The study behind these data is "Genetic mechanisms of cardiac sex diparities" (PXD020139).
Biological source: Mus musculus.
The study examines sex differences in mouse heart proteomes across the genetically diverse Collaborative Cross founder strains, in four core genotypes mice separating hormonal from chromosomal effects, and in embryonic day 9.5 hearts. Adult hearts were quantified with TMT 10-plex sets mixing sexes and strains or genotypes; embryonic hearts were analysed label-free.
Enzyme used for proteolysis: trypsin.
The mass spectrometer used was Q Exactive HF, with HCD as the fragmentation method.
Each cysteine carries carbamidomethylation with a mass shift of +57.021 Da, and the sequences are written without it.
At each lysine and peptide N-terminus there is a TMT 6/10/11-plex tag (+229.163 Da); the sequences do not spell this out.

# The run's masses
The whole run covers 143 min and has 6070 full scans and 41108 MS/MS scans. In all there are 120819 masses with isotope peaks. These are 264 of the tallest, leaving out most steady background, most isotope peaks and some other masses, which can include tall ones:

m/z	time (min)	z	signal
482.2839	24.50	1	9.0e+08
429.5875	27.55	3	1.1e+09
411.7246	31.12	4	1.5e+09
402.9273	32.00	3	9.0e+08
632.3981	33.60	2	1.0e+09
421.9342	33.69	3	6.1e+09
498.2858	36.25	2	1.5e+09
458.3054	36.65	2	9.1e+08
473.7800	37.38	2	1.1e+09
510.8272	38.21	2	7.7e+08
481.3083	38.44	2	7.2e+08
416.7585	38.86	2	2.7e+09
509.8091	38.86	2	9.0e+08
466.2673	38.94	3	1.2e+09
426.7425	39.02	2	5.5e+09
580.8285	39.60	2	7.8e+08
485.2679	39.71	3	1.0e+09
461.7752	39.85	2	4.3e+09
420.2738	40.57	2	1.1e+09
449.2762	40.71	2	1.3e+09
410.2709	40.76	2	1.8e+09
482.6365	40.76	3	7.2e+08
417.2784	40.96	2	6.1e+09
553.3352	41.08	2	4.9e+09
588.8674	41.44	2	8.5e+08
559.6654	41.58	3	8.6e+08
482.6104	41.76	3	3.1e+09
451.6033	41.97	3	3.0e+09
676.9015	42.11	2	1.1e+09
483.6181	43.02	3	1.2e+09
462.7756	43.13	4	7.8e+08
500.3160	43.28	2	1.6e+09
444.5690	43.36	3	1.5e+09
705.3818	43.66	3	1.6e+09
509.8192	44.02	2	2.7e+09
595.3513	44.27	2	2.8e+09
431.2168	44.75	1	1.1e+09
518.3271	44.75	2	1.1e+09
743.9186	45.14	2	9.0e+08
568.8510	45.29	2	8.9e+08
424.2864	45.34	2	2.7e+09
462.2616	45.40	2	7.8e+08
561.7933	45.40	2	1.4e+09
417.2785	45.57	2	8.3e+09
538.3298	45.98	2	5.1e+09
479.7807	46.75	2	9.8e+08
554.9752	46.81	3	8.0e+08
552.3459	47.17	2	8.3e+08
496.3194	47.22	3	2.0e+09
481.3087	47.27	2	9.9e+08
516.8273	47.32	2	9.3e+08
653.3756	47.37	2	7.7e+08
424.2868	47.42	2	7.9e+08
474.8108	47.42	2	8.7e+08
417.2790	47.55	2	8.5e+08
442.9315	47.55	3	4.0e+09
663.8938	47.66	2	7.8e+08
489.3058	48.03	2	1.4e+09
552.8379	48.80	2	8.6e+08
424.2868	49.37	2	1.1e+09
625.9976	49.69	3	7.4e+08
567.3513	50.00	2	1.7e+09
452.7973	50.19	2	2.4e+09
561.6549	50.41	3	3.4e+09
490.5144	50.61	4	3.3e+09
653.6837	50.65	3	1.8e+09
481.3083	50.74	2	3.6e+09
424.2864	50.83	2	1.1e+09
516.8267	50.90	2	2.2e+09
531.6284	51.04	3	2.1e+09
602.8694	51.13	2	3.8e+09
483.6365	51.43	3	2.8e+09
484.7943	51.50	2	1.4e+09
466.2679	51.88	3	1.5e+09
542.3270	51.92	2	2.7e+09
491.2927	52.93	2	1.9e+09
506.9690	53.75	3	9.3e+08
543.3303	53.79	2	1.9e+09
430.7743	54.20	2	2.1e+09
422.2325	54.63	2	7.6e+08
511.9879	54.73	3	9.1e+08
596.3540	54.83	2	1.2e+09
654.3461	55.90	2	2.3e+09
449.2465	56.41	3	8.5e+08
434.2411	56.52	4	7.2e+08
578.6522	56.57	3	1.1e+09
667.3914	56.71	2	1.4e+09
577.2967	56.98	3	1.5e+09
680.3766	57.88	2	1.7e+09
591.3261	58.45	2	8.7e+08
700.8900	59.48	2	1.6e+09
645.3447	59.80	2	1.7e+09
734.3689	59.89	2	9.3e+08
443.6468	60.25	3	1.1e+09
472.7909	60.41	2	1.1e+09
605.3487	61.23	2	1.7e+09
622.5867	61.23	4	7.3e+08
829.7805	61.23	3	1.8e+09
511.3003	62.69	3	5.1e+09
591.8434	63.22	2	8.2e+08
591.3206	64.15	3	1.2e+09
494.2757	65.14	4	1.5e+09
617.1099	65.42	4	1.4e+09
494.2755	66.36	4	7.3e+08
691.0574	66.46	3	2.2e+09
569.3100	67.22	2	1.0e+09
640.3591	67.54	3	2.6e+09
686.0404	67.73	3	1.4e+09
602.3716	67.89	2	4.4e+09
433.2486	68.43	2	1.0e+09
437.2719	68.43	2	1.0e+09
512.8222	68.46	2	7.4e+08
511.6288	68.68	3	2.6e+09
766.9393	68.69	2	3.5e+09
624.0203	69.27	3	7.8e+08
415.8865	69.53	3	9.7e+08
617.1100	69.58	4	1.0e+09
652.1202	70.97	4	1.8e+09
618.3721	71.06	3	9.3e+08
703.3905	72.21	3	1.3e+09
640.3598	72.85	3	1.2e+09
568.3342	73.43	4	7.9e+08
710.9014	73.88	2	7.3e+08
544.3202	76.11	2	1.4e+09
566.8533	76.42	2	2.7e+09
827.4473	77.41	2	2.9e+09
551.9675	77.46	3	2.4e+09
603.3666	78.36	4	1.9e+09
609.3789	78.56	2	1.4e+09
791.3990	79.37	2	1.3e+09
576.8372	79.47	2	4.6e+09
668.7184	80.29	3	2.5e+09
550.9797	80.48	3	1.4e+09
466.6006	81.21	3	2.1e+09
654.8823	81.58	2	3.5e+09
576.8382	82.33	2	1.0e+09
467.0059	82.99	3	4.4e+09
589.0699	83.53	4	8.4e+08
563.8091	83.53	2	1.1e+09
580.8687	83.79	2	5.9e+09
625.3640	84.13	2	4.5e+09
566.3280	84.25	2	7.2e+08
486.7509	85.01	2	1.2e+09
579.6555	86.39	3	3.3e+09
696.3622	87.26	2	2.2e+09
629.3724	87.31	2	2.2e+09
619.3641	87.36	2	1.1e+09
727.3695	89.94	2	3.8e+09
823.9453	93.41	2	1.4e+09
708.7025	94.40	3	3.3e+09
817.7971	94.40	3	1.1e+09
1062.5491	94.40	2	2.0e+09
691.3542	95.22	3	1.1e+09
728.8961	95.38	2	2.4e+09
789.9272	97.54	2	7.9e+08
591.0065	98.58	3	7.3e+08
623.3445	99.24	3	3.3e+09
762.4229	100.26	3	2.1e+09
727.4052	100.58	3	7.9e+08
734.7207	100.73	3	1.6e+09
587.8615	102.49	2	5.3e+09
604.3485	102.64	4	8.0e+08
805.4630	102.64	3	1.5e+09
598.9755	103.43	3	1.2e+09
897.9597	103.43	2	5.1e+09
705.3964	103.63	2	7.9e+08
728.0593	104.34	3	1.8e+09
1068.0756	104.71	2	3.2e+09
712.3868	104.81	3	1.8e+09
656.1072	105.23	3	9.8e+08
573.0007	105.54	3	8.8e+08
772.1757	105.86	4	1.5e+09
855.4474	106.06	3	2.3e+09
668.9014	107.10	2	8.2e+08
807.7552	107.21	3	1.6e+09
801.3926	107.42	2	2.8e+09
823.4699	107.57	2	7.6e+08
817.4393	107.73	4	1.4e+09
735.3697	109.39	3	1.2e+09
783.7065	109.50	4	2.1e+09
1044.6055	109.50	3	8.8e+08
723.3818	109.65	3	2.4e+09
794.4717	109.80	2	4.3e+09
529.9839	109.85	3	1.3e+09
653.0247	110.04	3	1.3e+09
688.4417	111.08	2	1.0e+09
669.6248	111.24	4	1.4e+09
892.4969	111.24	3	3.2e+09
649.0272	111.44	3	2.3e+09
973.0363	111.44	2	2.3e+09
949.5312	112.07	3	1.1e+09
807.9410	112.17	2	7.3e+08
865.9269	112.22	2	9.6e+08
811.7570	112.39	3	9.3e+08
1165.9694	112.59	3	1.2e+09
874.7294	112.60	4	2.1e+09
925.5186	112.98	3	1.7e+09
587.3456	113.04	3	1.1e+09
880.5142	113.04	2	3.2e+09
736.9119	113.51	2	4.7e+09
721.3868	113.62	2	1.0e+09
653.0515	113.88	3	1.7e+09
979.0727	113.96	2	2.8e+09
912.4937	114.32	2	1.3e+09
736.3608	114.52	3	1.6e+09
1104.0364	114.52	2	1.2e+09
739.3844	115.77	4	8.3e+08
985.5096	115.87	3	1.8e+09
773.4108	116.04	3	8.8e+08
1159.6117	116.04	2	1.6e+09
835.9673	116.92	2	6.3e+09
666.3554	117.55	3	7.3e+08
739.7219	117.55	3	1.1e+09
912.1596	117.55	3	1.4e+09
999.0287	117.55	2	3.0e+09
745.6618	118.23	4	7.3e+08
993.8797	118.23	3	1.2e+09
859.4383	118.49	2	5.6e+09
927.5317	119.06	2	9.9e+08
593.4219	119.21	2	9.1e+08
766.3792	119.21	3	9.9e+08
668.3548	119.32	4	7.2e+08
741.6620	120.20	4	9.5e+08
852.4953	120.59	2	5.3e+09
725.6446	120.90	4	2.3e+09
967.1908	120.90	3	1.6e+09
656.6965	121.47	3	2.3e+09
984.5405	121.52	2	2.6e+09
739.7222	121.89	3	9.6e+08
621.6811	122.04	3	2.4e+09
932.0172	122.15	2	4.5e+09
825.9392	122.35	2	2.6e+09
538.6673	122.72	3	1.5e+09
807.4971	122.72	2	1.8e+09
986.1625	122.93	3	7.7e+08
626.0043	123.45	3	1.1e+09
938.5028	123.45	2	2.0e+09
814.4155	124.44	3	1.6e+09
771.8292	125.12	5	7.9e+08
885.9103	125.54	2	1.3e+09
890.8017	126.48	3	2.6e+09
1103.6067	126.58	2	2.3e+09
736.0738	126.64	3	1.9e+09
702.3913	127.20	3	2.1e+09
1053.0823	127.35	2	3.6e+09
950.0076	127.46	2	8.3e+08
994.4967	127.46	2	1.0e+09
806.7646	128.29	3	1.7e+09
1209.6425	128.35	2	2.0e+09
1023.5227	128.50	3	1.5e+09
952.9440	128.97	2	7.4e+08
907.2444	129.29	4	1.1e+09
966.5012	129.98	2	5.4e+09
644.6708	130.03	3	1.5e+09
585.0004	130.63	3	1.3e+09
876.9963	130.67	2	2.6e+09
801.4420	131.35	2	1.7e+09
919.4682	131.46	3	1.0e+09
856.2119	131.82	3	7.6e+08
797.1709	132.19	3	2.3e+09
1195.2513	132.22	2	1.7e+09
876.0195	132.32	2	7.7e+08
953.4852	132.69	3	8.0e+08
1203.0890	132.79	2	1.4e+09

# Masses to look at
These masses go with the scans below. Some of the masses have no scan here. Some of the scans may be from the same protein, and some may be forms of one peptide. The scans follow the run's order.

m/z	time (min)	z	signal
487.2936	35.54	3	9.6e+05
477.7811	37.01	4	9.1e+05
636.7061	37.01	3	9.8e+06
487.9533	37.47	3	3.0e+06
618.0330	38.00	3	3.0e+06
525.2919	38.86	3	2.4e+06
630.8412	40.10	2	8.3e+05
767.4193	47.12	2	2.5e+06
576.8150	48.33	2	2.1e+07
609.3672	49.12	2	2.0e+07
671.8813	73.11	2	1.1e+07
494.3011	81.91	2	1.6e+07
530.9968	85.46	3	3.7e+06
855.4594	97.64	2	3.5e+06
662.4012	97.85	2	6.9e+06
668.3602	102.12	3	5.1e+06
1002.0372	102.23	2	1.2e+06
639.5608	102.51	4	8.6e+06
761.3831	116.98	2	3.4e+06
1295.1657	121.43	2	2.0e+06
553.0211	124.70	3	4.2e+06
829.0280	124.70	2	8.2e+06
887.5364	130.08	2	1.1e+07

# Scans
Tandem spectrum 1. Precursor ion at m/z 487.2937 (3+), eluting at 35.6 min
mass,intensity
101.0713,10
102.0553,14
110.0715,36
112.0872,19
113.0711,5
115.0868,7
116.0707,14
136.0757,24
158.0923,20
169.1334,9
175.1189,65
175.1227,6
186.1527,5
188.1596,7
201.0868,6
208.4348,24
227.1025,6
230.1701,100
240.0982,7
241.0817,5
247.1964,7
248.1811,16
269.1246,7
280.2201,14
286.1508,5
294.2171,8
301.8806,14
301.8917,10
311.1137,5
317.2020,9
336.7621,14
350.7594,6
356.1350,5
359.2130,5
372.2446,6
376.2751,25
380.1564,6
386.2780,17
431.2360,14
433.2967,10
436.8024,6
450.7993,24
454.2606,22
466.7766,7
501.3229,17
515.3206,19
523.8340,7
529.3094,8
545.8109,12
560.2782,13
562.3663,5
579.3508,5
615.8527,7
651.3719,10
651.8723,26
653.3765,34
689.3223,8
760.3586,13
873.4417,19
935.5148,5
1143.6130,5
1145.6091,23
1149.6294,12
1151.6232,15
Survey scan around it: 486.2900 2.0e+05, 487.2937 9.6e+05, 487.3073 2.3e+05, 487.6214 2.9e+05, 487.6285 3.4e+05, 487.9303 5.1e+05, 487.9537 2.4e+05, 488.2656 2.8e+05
Putative IDs:
1. KLAEEQQR [0.99]
Ions assigned: imm. Q at 101.0713; imm. E at 102.0553; imm. R-NH3 at 112.0872; y1-NH3 at 158.0923; y1 at 175.1189; intact tag at 230.1701; y2-NH3 at 286.1508; b1 2+ at 294.2171; b2 2+ at 350.7594; b3 2+ at 386.2780; y3 at 431.2360; b4 2+ at 450.7993; b5 2+ at 515.3206; y4 at 560.2782; b6 2+ at 579.3508; y5 at 689.3223; y6 at 760.3586; y7 at 873.4417

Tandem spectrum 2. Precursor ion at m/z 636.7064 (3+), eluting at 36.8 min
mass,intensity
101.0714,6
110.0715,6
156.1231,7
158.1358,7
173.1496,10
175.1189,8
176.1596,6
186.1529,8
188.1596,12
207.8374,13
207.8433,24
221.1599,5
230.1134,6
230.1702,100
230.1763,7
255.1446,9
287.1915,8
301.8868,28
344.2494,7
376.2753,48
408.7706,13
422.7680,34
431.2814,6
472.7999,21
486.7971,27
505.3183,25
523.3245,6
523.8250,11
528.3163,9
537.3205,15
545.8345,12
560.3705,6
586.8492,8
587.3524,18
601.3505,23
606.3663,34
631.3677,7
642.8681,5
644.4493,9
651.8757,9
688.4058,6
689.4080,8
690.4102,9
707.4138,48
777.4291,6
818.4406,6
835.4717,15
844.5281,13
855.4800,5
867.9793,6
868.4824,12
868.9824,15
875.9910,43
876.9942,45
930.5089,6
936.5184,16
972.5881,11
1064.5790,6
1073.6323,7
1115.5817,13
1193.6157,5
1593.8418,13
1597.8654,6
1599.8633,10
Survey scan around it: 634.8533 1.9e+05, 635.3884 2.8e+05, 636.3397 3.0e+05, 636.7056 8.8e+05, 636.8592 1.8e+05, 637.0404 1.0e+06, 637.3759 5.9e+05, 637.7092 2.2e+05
Putative IDs:
1. GKAEQTQTTEK [0.99]
Ions assigned: imm. Q at 101.0714; intact tag at 230.1702; b1 at 287.1915; y1 at 376.2753; b4 2+ at 422.7680; b5 2+ at 486.7971; y2 at 505.3183; b6-H2O 2+ at 528.3163; b6 2+ at 537.3205; b7 2+ at 601.3505; y3 at 606.3663; b8-H2O 2+ at 642.8681; b2 at 644.4493; b8 2+ at 651.8757; y4-H2O at 689.4080; y4 at 707.4138; y5-NH3 at 818.4406; y5 at 835.4717; b4 at 844.5281; y6 at 936.5184; b5 at 972.5881; y7 at 1064.5790; b6 at 1073.6323; y8 at 1193.6157

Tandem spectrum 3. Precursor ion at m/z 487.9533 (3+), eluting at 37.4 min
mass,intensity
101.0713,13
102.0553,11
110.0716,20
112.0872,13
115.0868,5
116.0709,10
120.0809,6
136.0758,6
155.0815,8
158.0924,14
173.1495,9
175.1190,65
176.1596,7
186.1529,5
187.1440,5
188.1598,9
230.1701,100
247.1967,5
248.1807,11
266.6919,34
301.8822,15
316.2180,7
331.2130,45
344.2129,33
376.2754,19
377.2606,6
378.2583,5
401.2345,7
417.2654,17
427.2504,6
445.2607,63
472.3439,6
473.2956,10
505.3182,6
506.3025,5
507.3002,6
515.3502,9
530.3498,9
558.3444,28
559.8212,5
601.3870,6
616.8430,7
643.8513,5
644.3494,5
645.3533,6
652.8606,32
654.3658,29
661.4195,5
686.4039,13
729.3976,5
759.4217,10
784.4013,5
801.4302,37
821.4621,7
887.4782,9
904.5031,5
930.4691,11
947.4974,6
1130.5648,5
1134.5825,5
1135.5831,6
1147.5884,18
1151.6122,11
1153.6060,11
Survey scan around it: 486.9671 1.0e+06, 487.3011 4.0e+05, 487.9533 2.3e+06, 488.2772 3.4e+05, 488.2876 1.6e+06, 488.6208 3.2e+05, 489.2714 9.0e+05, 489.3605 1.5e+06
Putative IDs:
1. NTLQDEKR [0.99]
Ions assigned: imm. Q at 101.0713; imm. E at 102.0553; imm. R-NH3 at 112.0872; y1-NH3 at 158.0924; y1 at 175.1190; intact tag at 230.1701; y2 2+ at 266.6919; a1 at 316.2180; y3 2+ at 331.2130; b1 at 344.2129; a2 at 417.2654; b2-H2O at 427.2504; b2 at 445.2607; y2-NH3 at 515.3502; a3 at 530.3498; b3 at 558.3444; y7 2+ at 559.8212; y3 at 661.4195; b4 at 686.4039; y4-NH3 at 759.4217; b5-NH3 at 784.4013; b5 at 801.4302; y5-NH3 at 887.4782; y5 at 904.5031; b6 at 930.4691

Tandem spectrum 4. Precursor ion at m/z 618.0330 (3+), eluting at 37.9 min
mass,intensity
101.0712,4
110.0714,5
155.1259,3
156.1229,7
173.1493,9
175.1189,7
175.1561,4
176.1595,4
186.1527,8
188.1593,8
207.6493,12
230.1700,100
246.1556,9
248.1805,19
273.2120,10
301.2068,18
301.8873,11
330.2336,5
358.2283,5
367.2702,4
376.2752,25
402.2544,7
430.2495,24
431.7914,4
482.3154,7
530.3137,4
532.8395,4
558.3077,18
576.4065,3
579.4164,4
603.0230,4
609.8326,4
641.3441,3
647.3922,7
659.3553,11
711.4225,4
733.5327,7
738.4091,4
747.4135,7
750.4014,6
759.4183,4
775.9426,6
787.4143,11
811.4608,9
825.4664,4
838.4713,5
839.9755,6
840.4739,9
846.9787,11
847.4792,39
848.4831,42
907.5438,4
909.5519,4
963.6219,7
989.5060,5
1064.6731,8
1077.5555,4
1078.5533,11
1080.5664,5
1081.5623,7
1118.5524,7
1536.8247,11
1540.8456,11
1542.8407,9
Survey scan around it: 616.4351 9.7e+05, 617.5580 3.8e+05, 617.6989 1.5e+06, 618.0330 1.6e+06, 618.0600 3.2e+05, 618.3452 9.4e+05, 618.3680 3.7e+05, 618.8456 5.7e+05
Putative IDs:
1. AEQTQTTEKK at M+1 [0.99]
Ions assigned: imm. Q at 101.0712; intact tag at 230.1700; a1 at 273.2120; b1 at 301.2068; y2 2+ at 367.2702; y1 at 376.2752; a2 at 402.2544; b2 at 430.2495; y3 2+ at 431.7914; y4 2+ at 482.3154; a3 at 530.3137; y5 2+ at 532.8395; b3 at 558.3077; b4-H2O at 641.3441; y7 2+ at 647.3922; b4 at 659.3553; y8 2+ at 711.4225; y2 at 733.5327; b9 2+ at 738.4091; a5 at 759.4183; y9 2+ at 775.9426; b5 at 787.4143; y4 at 963.6219; b7 at 989.5060; y5 at 1064.6731; b8 at 1118.5524

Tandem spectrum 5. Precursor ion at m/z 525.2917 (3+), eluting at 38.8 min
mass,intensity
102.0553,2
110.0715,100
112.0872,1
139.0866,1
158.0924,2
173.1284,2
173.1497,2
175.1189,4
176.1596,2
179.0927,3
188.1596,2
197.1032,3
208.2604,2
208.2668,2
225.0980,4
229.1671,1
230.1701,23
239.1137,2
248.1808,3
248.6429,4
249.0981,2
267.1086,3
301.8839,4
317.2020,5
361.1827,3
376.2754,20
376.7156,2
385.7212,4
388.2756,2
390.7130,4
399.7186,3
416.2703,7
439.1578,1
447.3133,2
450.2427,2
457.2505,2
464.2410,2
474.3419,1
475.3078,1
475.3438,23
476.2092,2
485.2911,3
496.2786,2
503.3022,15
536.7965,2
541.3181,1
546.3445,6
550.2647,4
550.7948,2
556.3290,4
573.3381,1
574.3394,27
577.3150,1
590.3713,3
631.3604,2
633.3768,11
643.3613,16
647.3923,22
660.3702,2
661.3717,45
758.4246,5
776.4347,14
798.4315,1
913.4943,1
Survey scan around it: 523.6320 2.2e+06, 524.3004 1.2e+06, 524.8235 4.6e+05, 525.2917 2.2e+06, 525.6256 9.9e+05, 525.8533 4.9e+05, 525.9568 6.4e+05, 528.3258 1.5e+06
Putative IDs:
1. SVSASHEGDVK [0.99]
Ions assigned: imm. E at 102.0553; imm. H at 110.0715; internal-SH-CO at 197.1032; internal-SH at 225.0980; intact tag at 230.1701; internal-HE-CO at 239.1137; internal-HE-H2O at 249.0981; internal-HE at 267.1086; b1 at 317.2020; y1 at 376.2754; a2 at 388.2756; b6-H2O 2+ at 390.7130; b6 2+ at 399.7186; b2 at 416.2703; internal-HEGD at 439.1578; y6 2+ at 457.2505; b7 2+ at 464.2410; a3 at 475.3078; y2 at 475.3438; b3-H2O at 485.2911; b3 at 503.3022; a4 at 546.3445; b9 2+ at 550.2647; b4-H2O at 556.3290; b4 at 574.3394; y3 at 590.3713; a5 at 633.3768; b5-H2O at 643.3613; y4 at 647.3923; b5 at 661.3717; y5-H2O at 758.4246; y5 at 776.4347; b6 at 798.4315; y6 at 913.4943

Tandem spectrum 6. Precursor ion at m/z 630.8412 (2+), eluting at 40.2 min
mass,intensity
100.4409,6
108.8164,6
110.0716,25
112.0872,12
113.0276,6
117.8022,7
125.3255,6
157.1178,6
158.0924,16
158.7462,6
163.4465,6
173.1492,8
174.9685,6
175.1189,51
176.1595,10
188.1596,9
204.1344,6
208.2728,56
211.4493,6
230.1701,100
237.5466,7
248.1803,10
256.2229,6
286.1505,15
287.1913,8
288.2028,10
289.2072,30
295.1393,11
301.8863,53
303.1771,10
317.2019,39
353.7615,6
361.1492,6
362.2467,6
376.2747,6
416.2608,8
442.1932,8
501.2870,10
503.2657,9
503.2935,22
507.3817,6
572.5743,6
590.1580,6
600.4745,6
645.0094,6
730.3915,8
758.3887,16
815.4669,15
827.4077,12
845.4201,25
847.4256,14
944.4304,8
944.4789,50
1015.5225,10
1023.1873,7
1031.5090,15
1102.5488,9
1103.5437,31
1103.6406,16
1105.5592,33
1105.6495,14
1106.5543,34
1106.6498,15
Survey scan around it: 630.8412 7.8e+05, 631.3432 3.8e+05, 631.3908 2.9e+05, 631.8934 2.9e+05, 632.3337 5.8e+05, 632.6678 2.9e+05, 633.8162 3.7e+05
Putative IDs:
1. SPSQESIGAR [0.99]
Ions assigned: imm. R-NH3 at 112.0872; y1-NH3 at 158.0924; y1 at 175.1189; intact tag at 230.1701; y3-NH3 at 286.1505; a1 at 289.2072; y3 at 303.1771; b1 at 317.2019; y4 at 416.2608; internal-PSQE at 442.1932; b3 at 501.2870; y5 at 503.2935; a5 at 730.3915; b5 at 758.3887; b6-H2O at 827.4077; b6 at 845.4201; y8 at 847.4256; y9 at 944.4789; b8 at 1015.5225

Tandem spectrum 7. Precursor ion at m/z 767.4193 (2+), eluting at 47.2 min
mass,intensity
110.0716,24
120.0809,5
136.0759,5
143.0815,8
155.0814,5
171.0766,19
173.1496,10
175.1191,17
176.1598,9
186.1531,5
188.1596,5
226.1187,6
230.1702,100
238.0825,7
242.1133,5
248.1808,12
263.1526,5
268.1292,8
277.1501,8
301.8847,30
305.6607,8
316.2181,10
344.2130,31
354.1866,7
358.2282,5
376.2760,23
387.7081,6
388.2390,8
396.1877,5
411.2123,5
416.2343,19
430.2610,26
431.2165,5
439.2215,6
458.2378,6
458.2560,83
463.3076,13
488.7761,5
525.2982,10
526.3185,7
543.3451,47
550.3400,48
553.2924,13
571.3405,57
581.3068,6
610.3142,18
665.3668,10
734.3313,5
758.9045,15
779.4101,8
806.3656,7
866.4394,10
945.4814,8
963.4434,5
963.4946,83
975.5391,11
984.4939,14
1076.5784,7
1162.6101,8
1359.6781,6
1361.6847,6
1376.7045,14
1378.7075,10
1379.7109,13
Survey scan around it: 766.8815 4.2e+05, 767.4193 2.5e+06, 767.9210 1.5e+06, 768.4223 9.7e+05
Putative IDs:
1. NNLPSNDSSK [0.99]
Ions assigned: intact tag at 230.1702; a1 at 316.2181; b1 at 344.2130; y1 at 376.2760; a2 at 430.2610; b2 at 458.2560; y2 at 463.3076; a3 at 543.3451; y3 at 550.3400; b3 at 571.3405; y4 at 665.3668; precursor-NH3 2+ at 758.9045; y5 at 779.4101; y6 at 866.4394; y7-H2O at 945.4814; y7 at 963.4946; b7 at 984.4939; y8 at 1076.5784

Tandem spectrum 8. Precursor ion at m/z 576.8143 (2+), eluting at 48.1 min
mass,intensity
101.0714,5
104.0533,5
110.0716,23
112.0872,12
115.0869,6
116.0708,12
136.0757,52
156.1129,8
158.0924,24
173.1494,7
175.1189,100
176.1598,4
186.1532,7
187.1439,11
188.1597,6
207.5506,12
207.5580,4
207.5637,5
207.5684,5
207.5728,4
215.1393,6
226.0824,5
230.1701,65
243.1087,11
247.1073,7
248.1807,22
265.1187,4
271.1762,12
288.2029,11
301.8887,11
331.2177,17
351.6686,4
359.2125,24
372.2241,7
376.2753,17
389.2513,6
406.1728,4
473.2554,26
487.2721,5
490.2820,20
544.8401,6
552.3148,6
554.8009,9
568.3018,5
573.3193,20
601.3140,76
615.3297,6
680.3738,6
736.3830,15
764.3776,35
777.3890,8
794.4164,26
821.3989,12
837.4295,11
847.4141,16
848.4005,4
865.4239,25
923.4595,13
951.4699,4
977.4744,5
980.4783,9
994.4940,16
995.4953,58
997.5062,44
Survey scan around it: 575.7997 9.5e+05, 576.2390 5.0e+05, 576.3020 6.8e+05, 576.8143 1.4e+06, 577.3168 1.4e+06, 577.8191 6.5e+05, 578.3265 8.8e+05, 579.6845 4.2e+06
Putative IDs:
1. ENQYTLR [0.99]
Ions assigned: imm. Q at 101.0714; imm. R-NH3 at 112.0872; imm. Y at 136.0757; y1-NH3 at 158.0924; y1 at 175.1189; internal-TL-CO at 187.1439; internal-TL at 215.1393; intact tag at 230.1701; internal-NQ at 243.1087; internal-YT-H2O at 247.1073; internal-YT at 265.1187; y2-NH3 at 271.1762; y2 at 288.2029; a1 at 331.2177; b1 at 359.2125; y3-NH3 at 372.2241; y3 at 389.2513; internal-NQY at 406.1728; b2 at 473.2554; y4 at 552.3148; precursor-NH3 2+ at 568.3018; a3 at 573.3193; b3 at 601.3140; y5 at 680.3738; a4 at 736.3830; b4 at 764.3776; y6-NH3 at 777.3890; y6 at 794.4164; a5 at 837.4295; b5-H2O at 847.4141; b5-NH3 at 848.4005; b5 at 865.4239

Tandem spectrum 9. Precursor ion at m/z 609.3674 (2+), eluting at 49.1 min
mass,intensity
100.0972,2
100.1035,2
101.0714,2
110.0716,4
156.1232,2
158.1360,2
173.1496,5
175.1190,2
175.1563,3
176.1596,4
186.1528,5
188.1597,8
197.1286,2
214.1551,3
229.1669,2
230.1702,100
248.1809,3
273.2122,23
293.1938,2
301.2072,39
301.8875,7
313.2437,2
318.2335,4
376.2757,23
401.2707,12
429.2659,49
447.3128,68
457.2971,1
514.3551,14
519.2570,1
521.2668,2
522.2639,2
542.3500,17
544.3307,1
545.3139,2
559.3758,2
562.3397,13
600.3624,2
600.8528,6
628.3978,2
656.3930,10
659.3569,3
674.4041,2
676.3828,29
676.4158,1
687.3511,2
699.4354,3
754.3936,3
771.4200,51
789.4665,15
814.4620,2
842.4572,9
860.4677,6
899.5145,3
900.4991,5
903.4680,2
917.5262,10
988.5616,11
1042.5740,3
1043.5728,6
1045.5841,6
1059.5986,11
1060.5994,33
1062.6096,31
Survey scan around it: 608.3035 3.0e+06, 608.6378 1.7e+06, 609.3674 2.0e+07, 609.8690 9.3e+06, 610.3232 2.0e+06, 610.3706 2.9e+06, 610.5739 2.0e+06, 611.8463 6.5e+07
Putative IDs:
1. AQINDAK [0.99]
Ions assigned: imm. Q at 101.0714; intact tag at 230.1702; a1 at 273.2122; b1 at 301.2072; y1 at 376.2757; a2 at 401.2707; b2 at 429.2659; y2 at 447.3128; a3 at 514.3551; b3 at 542.3500; y3-H2O at 544.3307; y3-NH3 at 545.3139; y3 at 562.3397; precursor-H2O 2+ at 600.3624; precursor-NH3 2+ at 600.8528; a4 at 628.3978; b4 at 656.3930; y4-NH3 at 659.3569; y4 at 676.3828; b5-NH3 at 754.3936; b5 at 771.4200; y5 at 789.4665; a6 at 814.4620; b6 at 842.4572; y6-H2O at 899.5145; y6-NH3 at 900.4991; y6 at 917.5262

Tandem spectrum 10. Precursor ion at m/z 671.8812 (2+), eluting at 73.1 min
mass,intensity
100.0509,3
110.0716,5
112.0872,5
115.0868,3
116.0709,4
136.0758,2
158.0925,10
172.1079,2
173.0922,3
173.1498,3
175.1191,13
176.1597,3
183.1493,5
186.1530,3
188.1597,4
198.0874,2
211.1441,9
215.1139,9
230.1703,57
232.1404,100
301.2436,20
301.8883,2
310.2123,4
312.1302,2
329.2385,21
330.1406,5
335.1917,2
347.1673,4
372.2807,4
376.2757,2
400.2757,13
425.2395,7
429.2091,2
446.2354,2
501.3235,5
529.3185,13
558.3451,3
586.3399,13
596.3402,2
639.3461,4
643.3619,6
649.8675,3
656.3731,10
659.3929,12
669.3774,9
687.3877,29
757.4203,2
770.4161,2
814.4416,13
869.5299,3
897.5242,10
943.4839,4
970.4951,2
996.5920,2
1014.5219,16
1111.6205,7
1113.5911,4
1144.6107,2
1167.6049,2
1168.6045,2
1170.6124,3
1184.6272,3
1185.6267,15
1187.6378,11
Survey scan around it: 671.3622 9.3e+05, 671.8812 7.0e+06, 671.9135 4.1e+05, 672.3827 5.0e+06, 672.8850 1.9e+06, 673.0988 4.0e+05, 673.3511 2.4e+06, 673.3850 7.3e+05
Putative IDs:
1. VAEGTPLVDGR [0.99]
Ions assigned: imm. R-NH3 at 112.0872; y1-NH3 at 158.0925; y1 at 175.1191; internal-PL-CO at 183.1493; internal-PL at 211.1441; y2-NH3 at 215.1139; intact tag at 230.1703; y2 at 232.1404; a1 at 301.2436; internal-PLV at 310.2123; b1 at 329.2385; y3-NH3 at 330.1406; y3 at 347.1673; a2 at 372.2807; b2 at 400.2757; internal-PLVD at 425.2395; y4-NH3 at 429.2091; y4 at 446.2354; a3 at 501.3235; b3 at 529.3185; a4 at 558.3451; b4 at 586.3399; y6-NH3 at 639.3461; y6 at 656.3731; a5 at 659.3929; b5-H2O at 669.3774; b5 at 687.3877; y7 at 757.4203; y8 at 814.4416; a7 at 869.5299; b7 at 897.5242; y9 at 943.4839; b8 at 996.5920; y10 at 1014.5219; b9 at 1111.6205

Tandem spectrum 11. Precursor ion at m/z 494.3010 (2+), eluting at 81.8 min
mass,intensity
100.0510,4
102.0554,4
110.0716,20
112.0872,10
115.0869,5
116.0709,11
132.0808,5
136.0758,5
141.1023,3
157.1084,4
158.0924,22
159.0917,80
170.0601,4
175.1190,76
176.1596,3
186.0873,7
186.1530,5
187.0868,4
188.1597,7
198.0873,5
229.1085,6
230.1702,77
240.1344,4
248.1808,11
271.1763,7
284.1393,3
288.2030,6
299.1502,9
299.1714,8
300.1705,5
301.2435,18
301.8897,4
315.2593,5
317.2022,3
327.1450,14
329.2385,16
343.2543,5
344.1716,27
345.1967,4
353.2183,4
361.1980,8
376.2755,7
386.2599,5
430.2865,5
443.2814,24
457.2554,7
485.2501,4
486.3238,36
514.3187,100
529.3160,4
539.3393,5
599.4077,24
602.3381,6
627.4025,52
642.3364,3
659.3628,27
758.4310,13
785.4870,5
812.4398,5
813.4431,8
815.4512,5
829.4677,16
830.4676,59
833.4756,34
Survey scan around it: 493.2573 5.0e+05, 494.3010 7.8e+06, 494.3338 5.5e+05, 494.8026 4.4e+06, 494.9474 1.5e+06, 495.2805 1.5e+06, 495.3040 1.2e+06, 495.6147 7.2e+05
Putative IDs:
1. VGGALWR [0.99]
Ions assigned: imm. R-NH3 at 112.0872; y1-H2O at 157.1084; y1-NH3 at 158.0924; imm. W at 159.0917; y1 at 175.1190; internal-GGA at 186.0873; intact tag at 230.1702; internal-GGAL at 299.1714; internal-LW at 300.1705; a1 at 301.2435; b1 at 329.2385; y2-NH3 at 344.1716; y2 at 361.1980; b2 at 386.2599; b3 at 443.2814; y3-NH3 at 457.2554; a4 at 486.3238; b4 at 514.3187; a5 at 599.4077; y5 at 602.3381; b5 at 627.4025; y6-NH3 at 642.3364; y6 at 659.3628

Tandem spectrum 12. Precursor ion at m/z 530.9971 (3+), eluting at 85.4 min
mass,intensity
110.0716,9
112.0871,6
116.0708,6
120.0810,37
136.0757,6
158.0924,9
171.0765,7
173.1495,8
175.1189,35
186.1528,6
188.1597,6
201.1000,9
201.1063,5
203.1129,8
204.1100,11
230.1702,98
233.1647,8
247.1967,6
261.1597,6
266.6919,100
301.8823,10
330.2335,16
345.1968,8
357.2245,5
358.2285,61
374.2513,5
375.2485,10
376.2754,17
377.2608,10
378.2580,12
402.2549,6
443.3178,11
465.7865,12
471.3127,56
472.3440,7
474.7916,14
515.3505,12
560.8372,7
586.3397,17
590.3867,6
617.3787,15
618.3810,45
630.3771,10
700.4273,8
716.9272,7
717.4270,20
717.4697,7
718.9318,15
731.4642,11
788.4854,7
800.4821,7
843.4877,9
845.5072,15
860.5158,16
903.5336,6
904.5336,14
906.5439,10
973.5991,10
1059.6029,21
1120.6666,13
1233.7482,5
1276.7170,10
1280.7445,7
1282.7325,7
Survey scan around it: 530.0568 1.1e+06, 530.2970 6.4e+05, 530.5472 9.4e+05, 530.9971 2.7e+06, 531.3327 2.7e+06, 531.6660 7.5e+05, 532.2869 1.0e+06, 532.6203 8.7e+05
Putative IDs:
1. QIFLGGVDKR [0.99]
Ions assigned: imm. R-NH3 at 112.0871; imm. F at 120.0810; y1-NH3 at 158.0924; y1 at 175.1189; intact tag at 230.1702; internal-IF-CO at 233.1647; internal-IF at 261.1597; y2 2+ at 266.6919; a1 at 330.2335; b1 at 358.2285; y5 2+ at 402.2549; a2 at 443.3178; b2 at 471.3127; y2-NH3 at 515.3505; y8 2+ at 560.8372; a3 at 590.3867; y9 2+ at 617.3787; b3 at 618.3810; y3-NH3 at 630.3771; b9-NH3 2+ at 700.4273; b4 at 731.4642; b5 at 788.4854; y6-NH3 at 843.4877; b6 at 845.5072; y6 at 860.5158; y7 at 973.5991; b8 at 1059.6029; y8 at 1120.6666; y9 at 1233.7482

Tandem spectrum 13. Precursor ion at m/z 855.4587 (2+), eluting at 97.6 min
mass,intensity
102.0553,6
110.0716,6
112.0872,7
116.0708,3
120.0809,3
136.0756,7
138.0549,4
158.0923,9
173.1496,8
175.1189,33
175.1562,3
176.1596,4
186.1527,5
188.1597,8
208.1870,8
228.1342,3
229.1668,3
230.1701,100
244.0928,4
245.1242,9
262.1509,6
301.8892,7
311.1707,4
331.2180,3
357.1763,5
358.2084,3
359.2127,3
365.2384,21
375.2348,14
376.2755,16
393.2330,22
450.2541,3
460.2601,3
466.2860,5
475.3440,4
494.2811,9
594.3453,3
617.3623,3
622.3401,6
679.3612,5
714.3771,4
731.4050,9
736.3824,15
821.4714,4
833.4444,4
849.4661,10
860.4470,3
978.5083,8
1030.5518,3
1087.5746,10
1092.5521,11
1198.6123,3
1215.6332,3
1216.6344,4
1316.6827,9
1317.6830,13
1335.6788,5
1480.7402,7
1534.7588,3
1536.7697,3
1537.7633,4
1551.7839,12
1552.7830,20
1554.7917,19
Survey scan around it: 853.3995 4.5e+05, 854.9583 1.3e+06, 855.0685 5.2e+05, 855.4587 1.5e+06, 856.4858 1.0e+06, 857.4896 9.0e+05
Putative IDs: no confident match

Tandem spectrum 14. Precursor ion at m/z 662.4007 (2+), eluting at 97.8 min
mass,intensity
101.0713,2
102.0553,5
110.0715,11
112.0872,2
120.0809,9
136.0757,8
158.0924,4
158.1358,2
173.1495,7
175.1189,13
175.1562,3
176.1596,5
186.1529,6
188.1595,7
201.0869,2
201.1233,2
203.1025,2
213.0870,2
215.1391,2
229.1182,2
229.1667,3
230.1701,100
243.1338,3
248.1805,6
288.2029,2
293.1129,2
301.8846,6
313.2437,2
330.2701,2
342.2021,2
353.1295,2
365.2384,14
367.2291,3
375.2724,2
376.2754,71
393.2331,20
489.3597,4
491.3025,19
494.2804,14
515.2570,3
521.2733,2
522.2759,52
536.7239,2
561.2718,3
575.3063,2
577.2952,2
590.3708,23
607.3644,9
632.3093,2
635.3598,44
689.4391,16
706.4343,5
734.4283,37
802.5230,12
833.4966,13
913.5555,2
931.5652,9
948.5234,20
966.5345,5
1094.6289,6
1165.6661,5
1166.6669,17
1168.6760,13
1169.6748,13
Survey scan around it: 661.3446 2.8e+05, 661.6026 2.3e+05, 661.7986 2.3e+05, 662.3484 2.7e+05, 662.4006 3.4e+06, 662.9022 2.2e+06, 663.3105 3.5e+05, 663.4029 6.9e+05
Putative IDs:
1. YELVVDK [0.99]
Ions assigned: imm. E at 102.0553; imm. Y at 136.0757; internal-EL-CO at 215.1391; intact tag at 230.1701; internal-EL at 243.1338; internal-ELV at 342.2021; a1 at 365.2384; y1 at 376.2754; b1 at 393.2331; y2 at 491.3025; a2 at 494.2804; b2 at 522.2759; y3 at 590.3708; a3 at 607.3644; b3 at 635.3598; y4 at 689.4391; a4 at 706.4343; b4 at 734.4283; y5 at 802.5230; b5 at 833.4966; y6-H2O at 913.5555; y6 at 931.5652; b6 at 948.5234

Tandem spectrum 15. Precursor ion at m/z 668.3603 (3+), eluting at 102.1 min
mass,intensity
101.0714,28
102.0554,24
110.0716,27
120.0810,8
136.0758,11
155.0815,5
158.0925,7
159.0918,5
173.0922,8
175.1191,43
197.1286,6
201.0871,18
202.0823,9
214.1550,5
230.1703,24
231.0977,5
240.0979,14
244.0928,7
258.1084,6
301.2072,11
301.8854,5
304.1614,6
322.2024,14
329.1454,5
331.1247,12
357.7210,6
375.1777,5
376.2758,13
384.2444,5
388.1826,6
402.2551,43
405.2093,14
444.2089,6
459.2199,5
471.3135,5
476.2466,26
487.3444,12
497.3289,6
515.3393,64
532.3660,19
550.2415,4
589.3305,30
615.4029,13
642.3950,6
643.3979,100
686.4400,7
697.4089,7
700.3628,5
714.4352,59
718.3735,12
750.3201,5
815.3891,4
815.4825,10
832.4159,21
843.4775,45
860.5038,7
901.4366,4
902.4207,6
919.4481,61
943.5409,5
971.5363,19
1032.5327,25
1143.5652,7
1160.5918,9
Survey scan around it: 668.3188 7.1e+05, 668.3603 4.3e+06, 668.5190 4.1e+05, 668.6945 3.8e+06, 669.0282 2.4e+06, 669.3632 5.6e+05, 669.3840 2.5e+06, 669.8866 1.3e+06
Putative IDs:
1. ATLQAEQLSNELATER [0.99]
Ions assigned: imm. Q at 101.0714; imm. E at 102.0554; internal-AT-H2O at 155.0815; y1-NH3 at 158.0925; internal-AT at 173.0922; y1 at 175.1191; internal-AE at 201.0871; internal-SN at 202.0823; intact tag at 230.1703; internal-TE at 231.0977; internal-EQ-H2O at 240.0979; internal-NE at 244.0928; internal-EQ at 258.1084; b1 at 301.2072; y2 at 304.1614; internal-QAE at 329.1454; internal-SNE at 331.1247; b2-H2O at 384.2444; y3-NH3 at 388.1826; b2 at 402.2551; y3 at 405.2093; internal-LSNE at 444.2089; y4-NH3 at 459.2199; y4 at 476.2466; a3 at 487.3444; b3-H2O at 497.3289; b3 at 515.3393; y5 at 589.3305; a4 at 615.4029; b4 at 643.3979; a5 at 686.4400; b5-NH3 at 697.4089; y6-H2O at 700.3628; b5 at 714.4352; y6 at 718.3735; y7-NH3 at 815.3891; a6 at 815.4825; y7 at 832.4159; b6 at 843.4775; y8-H2O at 901.4366; y8-NH3 at 902.4207; y8 at 919.4481; a7 at 943.5409; b7 at 971.5363; y9 at 1032.5327; y10-NH3 at 1143.5652; y10 at 1160.5918

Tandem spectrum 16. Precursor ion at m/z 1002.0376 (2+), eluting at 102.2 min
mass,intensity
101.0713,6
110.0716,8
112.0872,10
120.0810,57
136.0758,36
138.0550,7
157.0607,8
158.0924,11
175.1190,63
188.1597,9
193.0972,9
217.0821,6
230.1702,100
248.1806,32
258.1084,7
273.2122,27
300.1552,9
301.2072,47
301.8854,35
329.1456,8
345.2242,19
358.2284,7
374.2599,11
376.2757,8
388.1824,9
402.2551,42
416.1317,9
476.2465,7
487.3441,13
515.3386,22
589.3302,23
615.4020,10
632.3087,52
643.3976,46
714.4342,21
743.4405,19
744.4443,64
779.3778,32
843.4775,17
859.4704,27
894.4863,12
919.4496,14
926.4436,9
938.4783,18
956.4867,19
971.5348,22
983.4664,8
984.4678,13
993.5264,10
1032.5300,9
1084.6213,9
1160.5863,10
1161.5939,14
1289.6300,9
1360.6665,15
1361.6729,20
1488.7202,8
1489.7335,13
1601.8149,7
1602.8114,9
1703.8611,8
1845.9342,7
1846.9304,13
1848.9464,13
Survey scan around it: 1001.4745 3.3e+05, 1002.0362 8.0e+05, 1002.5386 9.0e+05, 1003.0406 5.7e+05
Same neutral mass as scan 15, at another charge and at about the same time. Recurring here: that scan's b6, b7, y1, y4, y5, y8, y9 and y10.
Putative IDs:
1. ATLQAEQLSNELATER [0.99]
Ions assigned: imm. Q at 101.0713; imm. R-NH3 at 112.0872; y1-NH3 at 158.0924; y1 at 175.1190; intact tag at 230.1702; a1 at 273.2122; b1 at 301.2072; internal-QAE at 329.1456; a2 at 374.2599; y3-NH3 at 388.1824; b2 at 402.2551; y4 at 476.2465; a3 at 487.3441; b3 at 515.3386; y5 at 589.3302; a4 at 615.4020; b4 at 643.3976; b5 at 714.4342; b6 at 843.4775; y8 at 919.4496; b7 at 971.5348; precursor-NH3 2+ at 993.5264; y9 at 1032.5300; b8 at 1084.6213; y10 at 1160.5863; y10 isotope at 1161.5939; y11 at 1289.6300; y12 at 1360.6665; y12 isotope at 1361.6729; y13 at 1488.7202; y13 isotope at 1489.7335; y14 at 1601.8149; y14 isotope at 1602.8114

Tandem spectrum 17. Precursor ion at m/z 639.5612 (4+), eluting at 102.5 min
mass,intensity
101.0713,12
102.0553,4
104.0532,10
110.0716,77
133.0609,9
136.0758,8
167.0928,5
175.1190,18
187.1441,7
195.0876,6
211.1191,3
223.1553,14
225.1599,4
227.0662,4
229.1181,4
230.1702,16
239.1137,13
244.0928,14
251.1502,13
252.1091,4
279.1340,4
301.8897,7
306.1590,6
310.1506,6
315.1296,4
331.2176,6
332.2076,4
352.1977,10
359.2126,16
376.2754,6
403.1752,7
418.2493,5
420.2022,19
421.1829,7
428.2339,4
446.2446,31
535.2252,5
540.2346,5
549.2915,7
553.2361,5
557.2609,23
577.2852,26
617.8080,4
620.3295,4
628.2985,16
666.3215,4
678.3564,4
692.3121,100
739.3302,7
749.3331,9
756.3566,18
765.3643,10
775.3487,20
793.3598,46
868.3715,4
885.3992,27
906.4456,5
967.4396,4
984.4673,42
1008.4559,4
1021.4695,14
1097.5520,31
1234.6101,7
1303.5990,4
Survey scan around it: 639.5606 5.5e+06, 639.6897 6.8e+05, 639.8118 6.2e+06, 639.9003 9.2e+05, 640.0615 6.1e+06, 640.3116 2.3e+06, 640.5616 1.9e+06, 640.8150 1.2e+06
Putative IDs:
1. ESMDTIDQATHLVEQAHNMR [0.99]
Ions assigned: imm. Q at 101.0713; imm. E at 102.0553; imm. M at 104.0532; imm. H at 110.0716; y1 at 175.1190; internal-TH-CO at 211.1191; internal-HL-CO at 223.1553; internal-ID at 229.1181; intact tag at 230.1702; internal-TH at 239.1137; internal-DQ at 244.0928; internal-HL at 251.1502; internal-HN at 252.1091; y4 2+ at 279.1340; y2 at 306.1590; internal-ATH at 310.1506; internal-DQA at 315.1296; a1 at 331.2176; internal-THL at 352.1977; b1 at 359.2126; y3-NH3 at 403.1752; a2 at 418.2493; y3 at 420.2022; b2-H2O at 428.2339; b2 at 446.2446; y4-NH3 at 540.2346; a3 at 549.2915; y4 at 557.2609; b3 at 577.2852; y10 2+ at 617.8080; y5 at 628.2985; b4 at 692.3121; y6-NH3 at 739.3302; y6 at 756.3566; a5 at 765.3643; b5-H2O at 775.3487; b5 at 793.3598; y7-NH3 at 868.3715; y7 at 885.3992; b6 at 906.4456; y8-NH3 at 967.4396; y8 at 984.4673; b7 at 1021.4695; y9 at 1097.5520; y10 at 1234.6101; b10-H2O at 1303.5990

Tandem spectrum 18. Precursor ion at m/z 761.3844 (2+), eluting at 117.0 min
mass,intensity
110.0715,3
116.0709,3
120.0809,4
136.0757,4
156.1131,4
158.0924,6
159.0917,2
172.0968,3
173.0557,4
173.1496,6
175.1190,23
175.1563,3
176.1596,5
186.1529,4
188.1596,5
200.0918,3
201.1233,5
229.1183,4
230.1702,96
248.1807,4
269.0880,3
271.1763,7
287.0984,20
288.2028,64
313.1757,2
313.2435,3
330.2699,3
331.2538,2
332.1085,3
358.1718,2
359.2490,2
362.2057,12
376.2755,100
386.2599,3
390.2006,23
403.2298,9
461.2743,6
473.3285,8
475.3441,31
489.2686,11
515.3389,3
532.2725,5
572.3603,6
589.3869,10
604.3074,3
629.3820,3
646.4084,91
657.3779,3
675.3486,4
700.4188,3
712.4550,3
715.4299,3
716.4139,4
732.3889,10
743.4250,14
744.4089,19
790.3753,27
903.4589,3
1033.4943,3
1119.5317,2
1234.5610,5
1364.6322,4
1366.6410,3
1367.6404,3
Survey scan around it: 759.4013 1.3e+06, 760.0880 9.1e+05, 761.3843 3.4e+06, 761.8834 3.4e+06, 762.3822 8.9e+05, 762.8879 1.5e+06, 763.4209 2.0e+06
Putative IDs:
1. CVWDLTDDLR [0.99]
Ions assigned: y1-NH3 at 158.0924; imm. W at 159.0917; y1 at 175.1190; intact tag at 230.1702; y2-NH3 at 271.1763; y2 at 288.2028; internal-TDD at 332.1085; a1 at 362.2057; b1 at 390.2006; y3 at 403.2298; a2 at 461.2743; b2 at 489.2686; b3 at 675.3486; y6 at 732.3889; b4 at 790.3753; b5 at 903.4589; y8 at 1033.4943; b7 at 1119.5317; b8 at 1234.5610

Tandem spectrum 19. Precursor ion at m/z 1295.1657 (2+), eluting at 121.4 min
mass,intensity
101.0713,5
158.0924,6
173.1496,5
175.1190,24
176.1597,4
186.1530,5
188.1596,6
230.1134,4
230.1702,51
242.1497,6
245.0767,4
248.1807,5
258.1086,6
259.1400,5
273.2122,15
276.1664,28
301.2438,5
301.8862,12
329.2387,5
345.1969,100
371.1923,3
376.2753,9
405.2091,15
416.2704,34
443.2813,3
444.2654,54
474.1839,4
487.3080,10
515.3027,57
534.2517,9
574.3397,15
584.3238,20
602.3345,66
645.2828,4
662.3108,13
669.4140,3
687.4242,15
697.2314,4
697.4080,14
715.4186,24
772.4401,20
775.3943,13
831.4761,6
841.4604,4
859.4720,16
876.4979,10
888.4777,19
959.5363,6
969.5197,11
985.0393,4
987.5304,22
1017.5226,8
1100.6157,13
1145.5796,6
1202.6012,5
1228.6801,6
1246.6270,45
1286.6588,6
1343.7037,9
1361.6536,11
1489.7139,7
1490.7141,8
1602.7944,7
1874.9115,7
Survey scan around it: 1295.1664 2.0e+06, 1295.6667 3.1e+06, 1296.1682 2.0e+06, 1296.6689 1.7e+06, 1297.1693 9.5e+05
Putative IDs:
1. DVASLGSQLQDTQELLQEETR [0.99]
Ions assigned: imm. Q at 101.0713; y1-NH3 at 158.0924; y1 at 175.1190; internal-TQ at 230.1134; intact tag at 230.1702; internal-QL at 242.1497; internal-QE at 258.1086; y2-NH3 at 259.1400; y2 at 276.1664; b1 at 345.1969; internal-QEL at 371.1923; y3 at 405.2091; a2 at 416.2704; b2 at 444.2654; internal-DTQE at 474.1839; a3 at 487.3080; b3 at 515.3027; y4 at 534.2517; a4 at 574.3397; b4-H2O at 584.3238; b4 at 602.3345; y5-NH3 at 645.2828; y5 at 662.3108; a5 at 687.4242; b5-H2O at 697.4080; b5 at 715.4186; b6 at 772.4401; y6 at 775.3943; a7 at 831.4761; b7-H2O at 841.4604; b7 at 859.4720; y7 at 888.4777; a8 at 959.5363; b8-H2O at 969.5197; b8 at 987.5304; y8 at 1017.5226; b9 at 1100.6157; y9 at 1145.5796; b10 at 1228.6801; y10 at 1246.6270; precursor-NH3 2+ at 1286.6588; b11 at 1343.7037; y11 at 1361.6536; y12 at 1489.7139; y12 isotope at 1490.7141; y13 at 1602.7944; y16 at 1874.9115

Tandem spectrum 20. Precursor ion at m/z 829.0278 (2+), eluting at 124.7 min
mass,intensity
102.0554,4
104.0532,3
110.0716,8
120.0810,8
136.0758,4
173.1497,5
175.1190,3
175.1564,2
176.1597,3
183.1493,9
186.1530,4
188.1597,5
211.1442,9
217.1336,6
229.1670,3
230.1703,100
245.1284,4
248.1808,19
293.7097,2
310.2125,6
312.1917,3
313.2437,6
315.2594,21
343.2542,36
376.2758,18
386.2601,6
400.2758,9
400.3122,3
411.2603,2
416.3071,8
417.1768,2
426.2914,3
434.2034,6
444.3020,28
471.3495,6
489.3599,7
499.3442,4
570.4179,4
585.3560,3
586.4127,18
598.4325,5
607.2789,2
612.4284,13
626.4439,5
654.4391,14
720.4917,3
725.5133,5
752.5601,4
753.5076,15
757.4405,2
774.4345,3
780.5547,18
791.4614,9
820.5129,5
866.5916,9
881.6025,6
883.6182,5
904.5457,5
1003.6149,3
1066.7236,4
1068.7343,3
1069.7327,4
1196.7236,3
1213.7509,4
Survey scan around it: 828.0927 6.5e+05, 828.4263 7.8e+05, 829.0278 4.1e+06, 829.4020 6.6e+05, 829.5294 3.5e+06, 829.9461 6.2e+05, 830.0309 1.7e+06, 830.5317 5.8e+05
Putative IDs:
1. LTPLVLKPFGN [0.99]
Ions assigned: imm. F at 120.0810; intact tag at 230.1703; internal-PLV at 310.2125; internal-TPL at 312.1917; a1 at 315.2594; b1 at 343.2542; internal-TPLV at 411.2603; a2 at 416.3071; y4-NH3 at 417.1768; b2-H2O at 426.2914; y4 at 434.2034; b2 at 444.3020; internal-VLK at 570.4179; b7 2+ at 612.4284; a4 at 626.4439; b4 at 654.4391; a5 at 725.5133; b5 at 753.5076; y5-NH3 at 774.4345; internal-PLVLK at 780.5547; y5 at 791.4614; precursor-NH3 2+ at 820.5129; b6 at 866.5916; y6 at 904.5457; y7 at 1003.6149; y9-NH3 at 1196.7236; y9 at 1213.7509

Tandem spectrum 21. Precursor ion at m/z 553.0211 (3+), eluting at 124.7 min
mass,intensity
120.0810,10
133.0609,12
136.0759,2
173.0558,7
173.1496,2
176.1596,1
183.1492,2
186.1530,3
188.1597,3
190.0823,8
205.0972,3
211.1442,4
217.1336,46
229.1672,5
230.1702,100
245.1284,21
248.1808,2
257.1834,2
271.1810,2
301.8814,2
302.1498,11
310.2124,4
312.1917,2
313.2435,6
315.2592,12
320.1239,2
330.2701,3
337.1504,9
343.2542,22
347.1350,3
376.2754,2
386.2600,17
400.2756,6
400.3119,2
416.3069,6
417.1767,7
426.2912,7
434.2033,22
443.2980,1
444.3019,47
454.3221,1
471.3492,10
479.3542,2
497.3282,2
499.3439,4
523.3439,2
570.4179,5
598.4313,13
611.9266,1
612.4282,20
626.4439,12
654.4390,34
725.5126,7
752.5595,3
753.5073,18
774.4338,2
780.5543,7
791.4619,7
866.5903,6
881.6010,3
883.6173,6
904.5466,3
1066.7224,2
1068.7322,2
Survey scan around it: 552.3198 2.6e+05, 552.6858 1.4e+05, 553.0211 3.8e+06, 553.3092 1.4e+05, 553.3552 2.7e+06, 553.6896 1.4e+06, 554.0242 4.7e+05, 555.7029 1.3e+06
The same neutral mass as scan 20, at another charge and at about the same time. Recurring here: scan 20's b2, b4, b5, b6, b7 2+, y4, y5 and y6.
Putative IDs:
1. LTPLVLKPFGN [0.99]
Ions assigned: imm. F at 120.0810; y1 at 133.0609; y2-NH3 at 173.0558; internal-PL-CO at 183.1492; y2 at 190.0823; internal-FG at 205.0972; internal-PL at 211.1442; internal-PF-CO at 217.1336; intact tag at 230.1702; internal-PF at 245.1284; internal-PFG at 302.1498; internal-PLV at 310.2124; internal-TPL at 312.1917; a1 at 315.2592; y3-NH3 at 320.1239; y3 at 337.1504; b1 at 343.2542; a2 at 416.3069; y4-NH3 at 417.1767; b2-H2O at 426.2912; y4 at 434.2033; b2 at 444.3019; internal-LK at 471.3492; b3-H2O at 523.3439; internal-VLK at 570.4179; b7 2+ at 612.4282; a4 at 626.4439; b4 at 654.4390; a5 at 725.5126; b5 at 753.5073; y5-NH3 at 774.4338; internal-PLVLK at 780.5543; y5 at 791.4619; b6 at 866.5903; y6 at 904.5466

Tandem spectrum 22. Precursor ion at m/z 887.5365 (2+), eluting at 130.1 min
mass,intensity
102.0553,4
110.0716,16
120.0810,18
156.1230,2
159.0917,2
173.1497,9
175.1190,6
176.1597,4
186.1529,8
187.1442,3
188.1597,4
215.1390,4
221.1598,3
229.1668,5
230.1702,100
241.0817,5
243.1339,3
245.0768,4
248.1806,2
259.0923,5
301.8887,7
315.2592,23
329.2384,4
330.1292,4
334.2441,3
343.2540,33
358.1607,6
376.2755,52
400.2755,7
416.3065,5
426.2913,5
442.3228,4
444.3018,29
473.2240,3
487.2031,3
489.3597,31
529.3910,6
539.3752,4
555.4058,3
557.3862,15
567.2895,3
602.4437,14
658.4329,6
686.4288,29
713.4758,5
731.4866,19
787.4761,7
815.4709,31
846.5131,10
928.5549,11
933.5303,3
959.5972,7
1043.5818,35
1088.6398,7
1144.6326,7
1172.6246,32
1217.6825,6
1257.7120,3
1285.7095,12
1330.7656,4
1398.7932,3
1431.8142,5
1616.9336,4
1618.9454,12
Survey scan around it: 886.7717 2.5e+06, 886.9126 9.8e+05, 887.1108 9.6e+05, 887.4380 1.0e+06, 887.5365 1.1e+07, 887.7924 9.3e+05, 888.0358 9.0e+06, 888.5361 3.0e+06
Putative IDs:
1. LTLEELDEIIK [0.99]
Ions assigned: imm. E at 102.0553; internal-TL-CO at 187.1442; internal-TL at 215.1390; intact tag at 230.1702; internal-EE-H2O at 241.0817; internal-LE at 243.1339; internal-DE at 245.0768; internal-EE at 259.0923; a1 at 315.2592; b1 at 343.2540; internal-ELD at 358.1607; y1 at 376.2755; a2 at 416.3065; b2-H2O at 426.2913; b2 at 444.3018; internal-TLEE at 473.2240; internal-EELD at 487.2031; y2 at 489.3597; a3 at 529.3910; b3-H2O at 539.3752; b3 at 557.3862; y3 at 602.4437; a4 at 658.4329; b4 at 686.4288; y4-H2O at 713.4758; y4 at 731.4866; a5 at 787.4761; b5 at 815.4709; y5 at 846.5131; b6 at 928.5549; y6 at 959.5972; b7 at 1043.5818; y7 at 1088.6398; a8 at 1144.6326; b8 at 1172.6246; y8 at 1217.6825; a9 at 1257.7120; b9 at 1285.7095; y9 at 1330.7656; b10 at 1398.7932; y10 at 1431.8142

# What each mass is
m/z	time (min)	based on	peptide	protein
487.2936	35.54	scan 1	KLAEEQQR	Ubtf
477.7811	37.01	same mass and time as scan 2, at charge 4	GKAEQTQTTEK	Lama4
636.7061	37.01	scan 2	GKAEQTQTTEK	Lama4
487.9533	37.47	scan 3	NTLQDEKR	Myh11
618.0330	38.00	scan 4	AEQTQTTEKK at M+1	Lama4
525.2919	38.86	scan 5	SVSASHEGDVK	Lbr
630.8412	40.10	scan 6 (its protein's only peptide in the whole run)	SPSQESIGAR	Caskin2 (rests on one peptide)
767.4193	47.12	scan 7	NNLPSNDSSK	Ubtf
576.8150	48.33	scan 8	ENQYTLR	Lama4
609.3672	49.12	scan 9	AQINDAK	Lama4
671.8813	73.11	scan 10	VAEGTPLVDGR	Lbr
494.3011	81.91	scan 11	VGGALWR	Lama4
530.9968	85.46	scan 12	QIFLGGVDKR	Slc25a5
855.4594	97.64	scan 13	unlabelled	-
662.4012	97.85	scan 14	YELVVDK	Lama4
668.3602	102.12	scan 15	ATLQAEQLSNELATER	Myh11
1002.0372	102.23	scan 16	ATLQAEQLSNELATER	Myh11
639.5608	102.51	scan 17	ESMDTIDQATHLVEQAHNMR	Lama4
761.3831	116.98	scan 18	CVWDLTDDLR	Lama4
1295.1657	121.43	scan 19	DVASLGSQLQDTQELLQEETR	Myh11
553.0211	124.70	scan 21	LTPLVLKPFGN	Lbr
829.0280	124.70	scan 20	LTPLVLKPFGN	Lbr
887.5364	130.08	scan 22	LTLEELDEIIK	Lama4

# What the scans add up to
- Scans 1 and 7: 2 peptides of Nucleolar transcription factor 1 (Ubtf, P25976). These scans cover residues 36-45 and 617-624 of its 765 residues.
- Scans 2, 4, 8, 9, 11, 14, 17, 18 and 22: 9 peptides of Laminin subunit alpha-4 (Lama4, P97927). These scans cover residues 269-278, 322-328, 366-385, 539-549, 691-697, 1124-1130, 1319-1325 and 1336-1347 of its 1816 residues.
- Scans 3, 15, 16 and 19: 3 peptides of Myosin-11 (Myh11, O08638). These scans cover residues 1309-1329, 1725-1732 and 1762-1777 of its 1972 residues.
- Scans 5, 10, 20 and 21: 3 peptides of Delta(14)-sterol reductase LBR (Lbr, Q3U9G9). These scans cover residues 101-111, 127-137 and 291-301 of its 626 residues.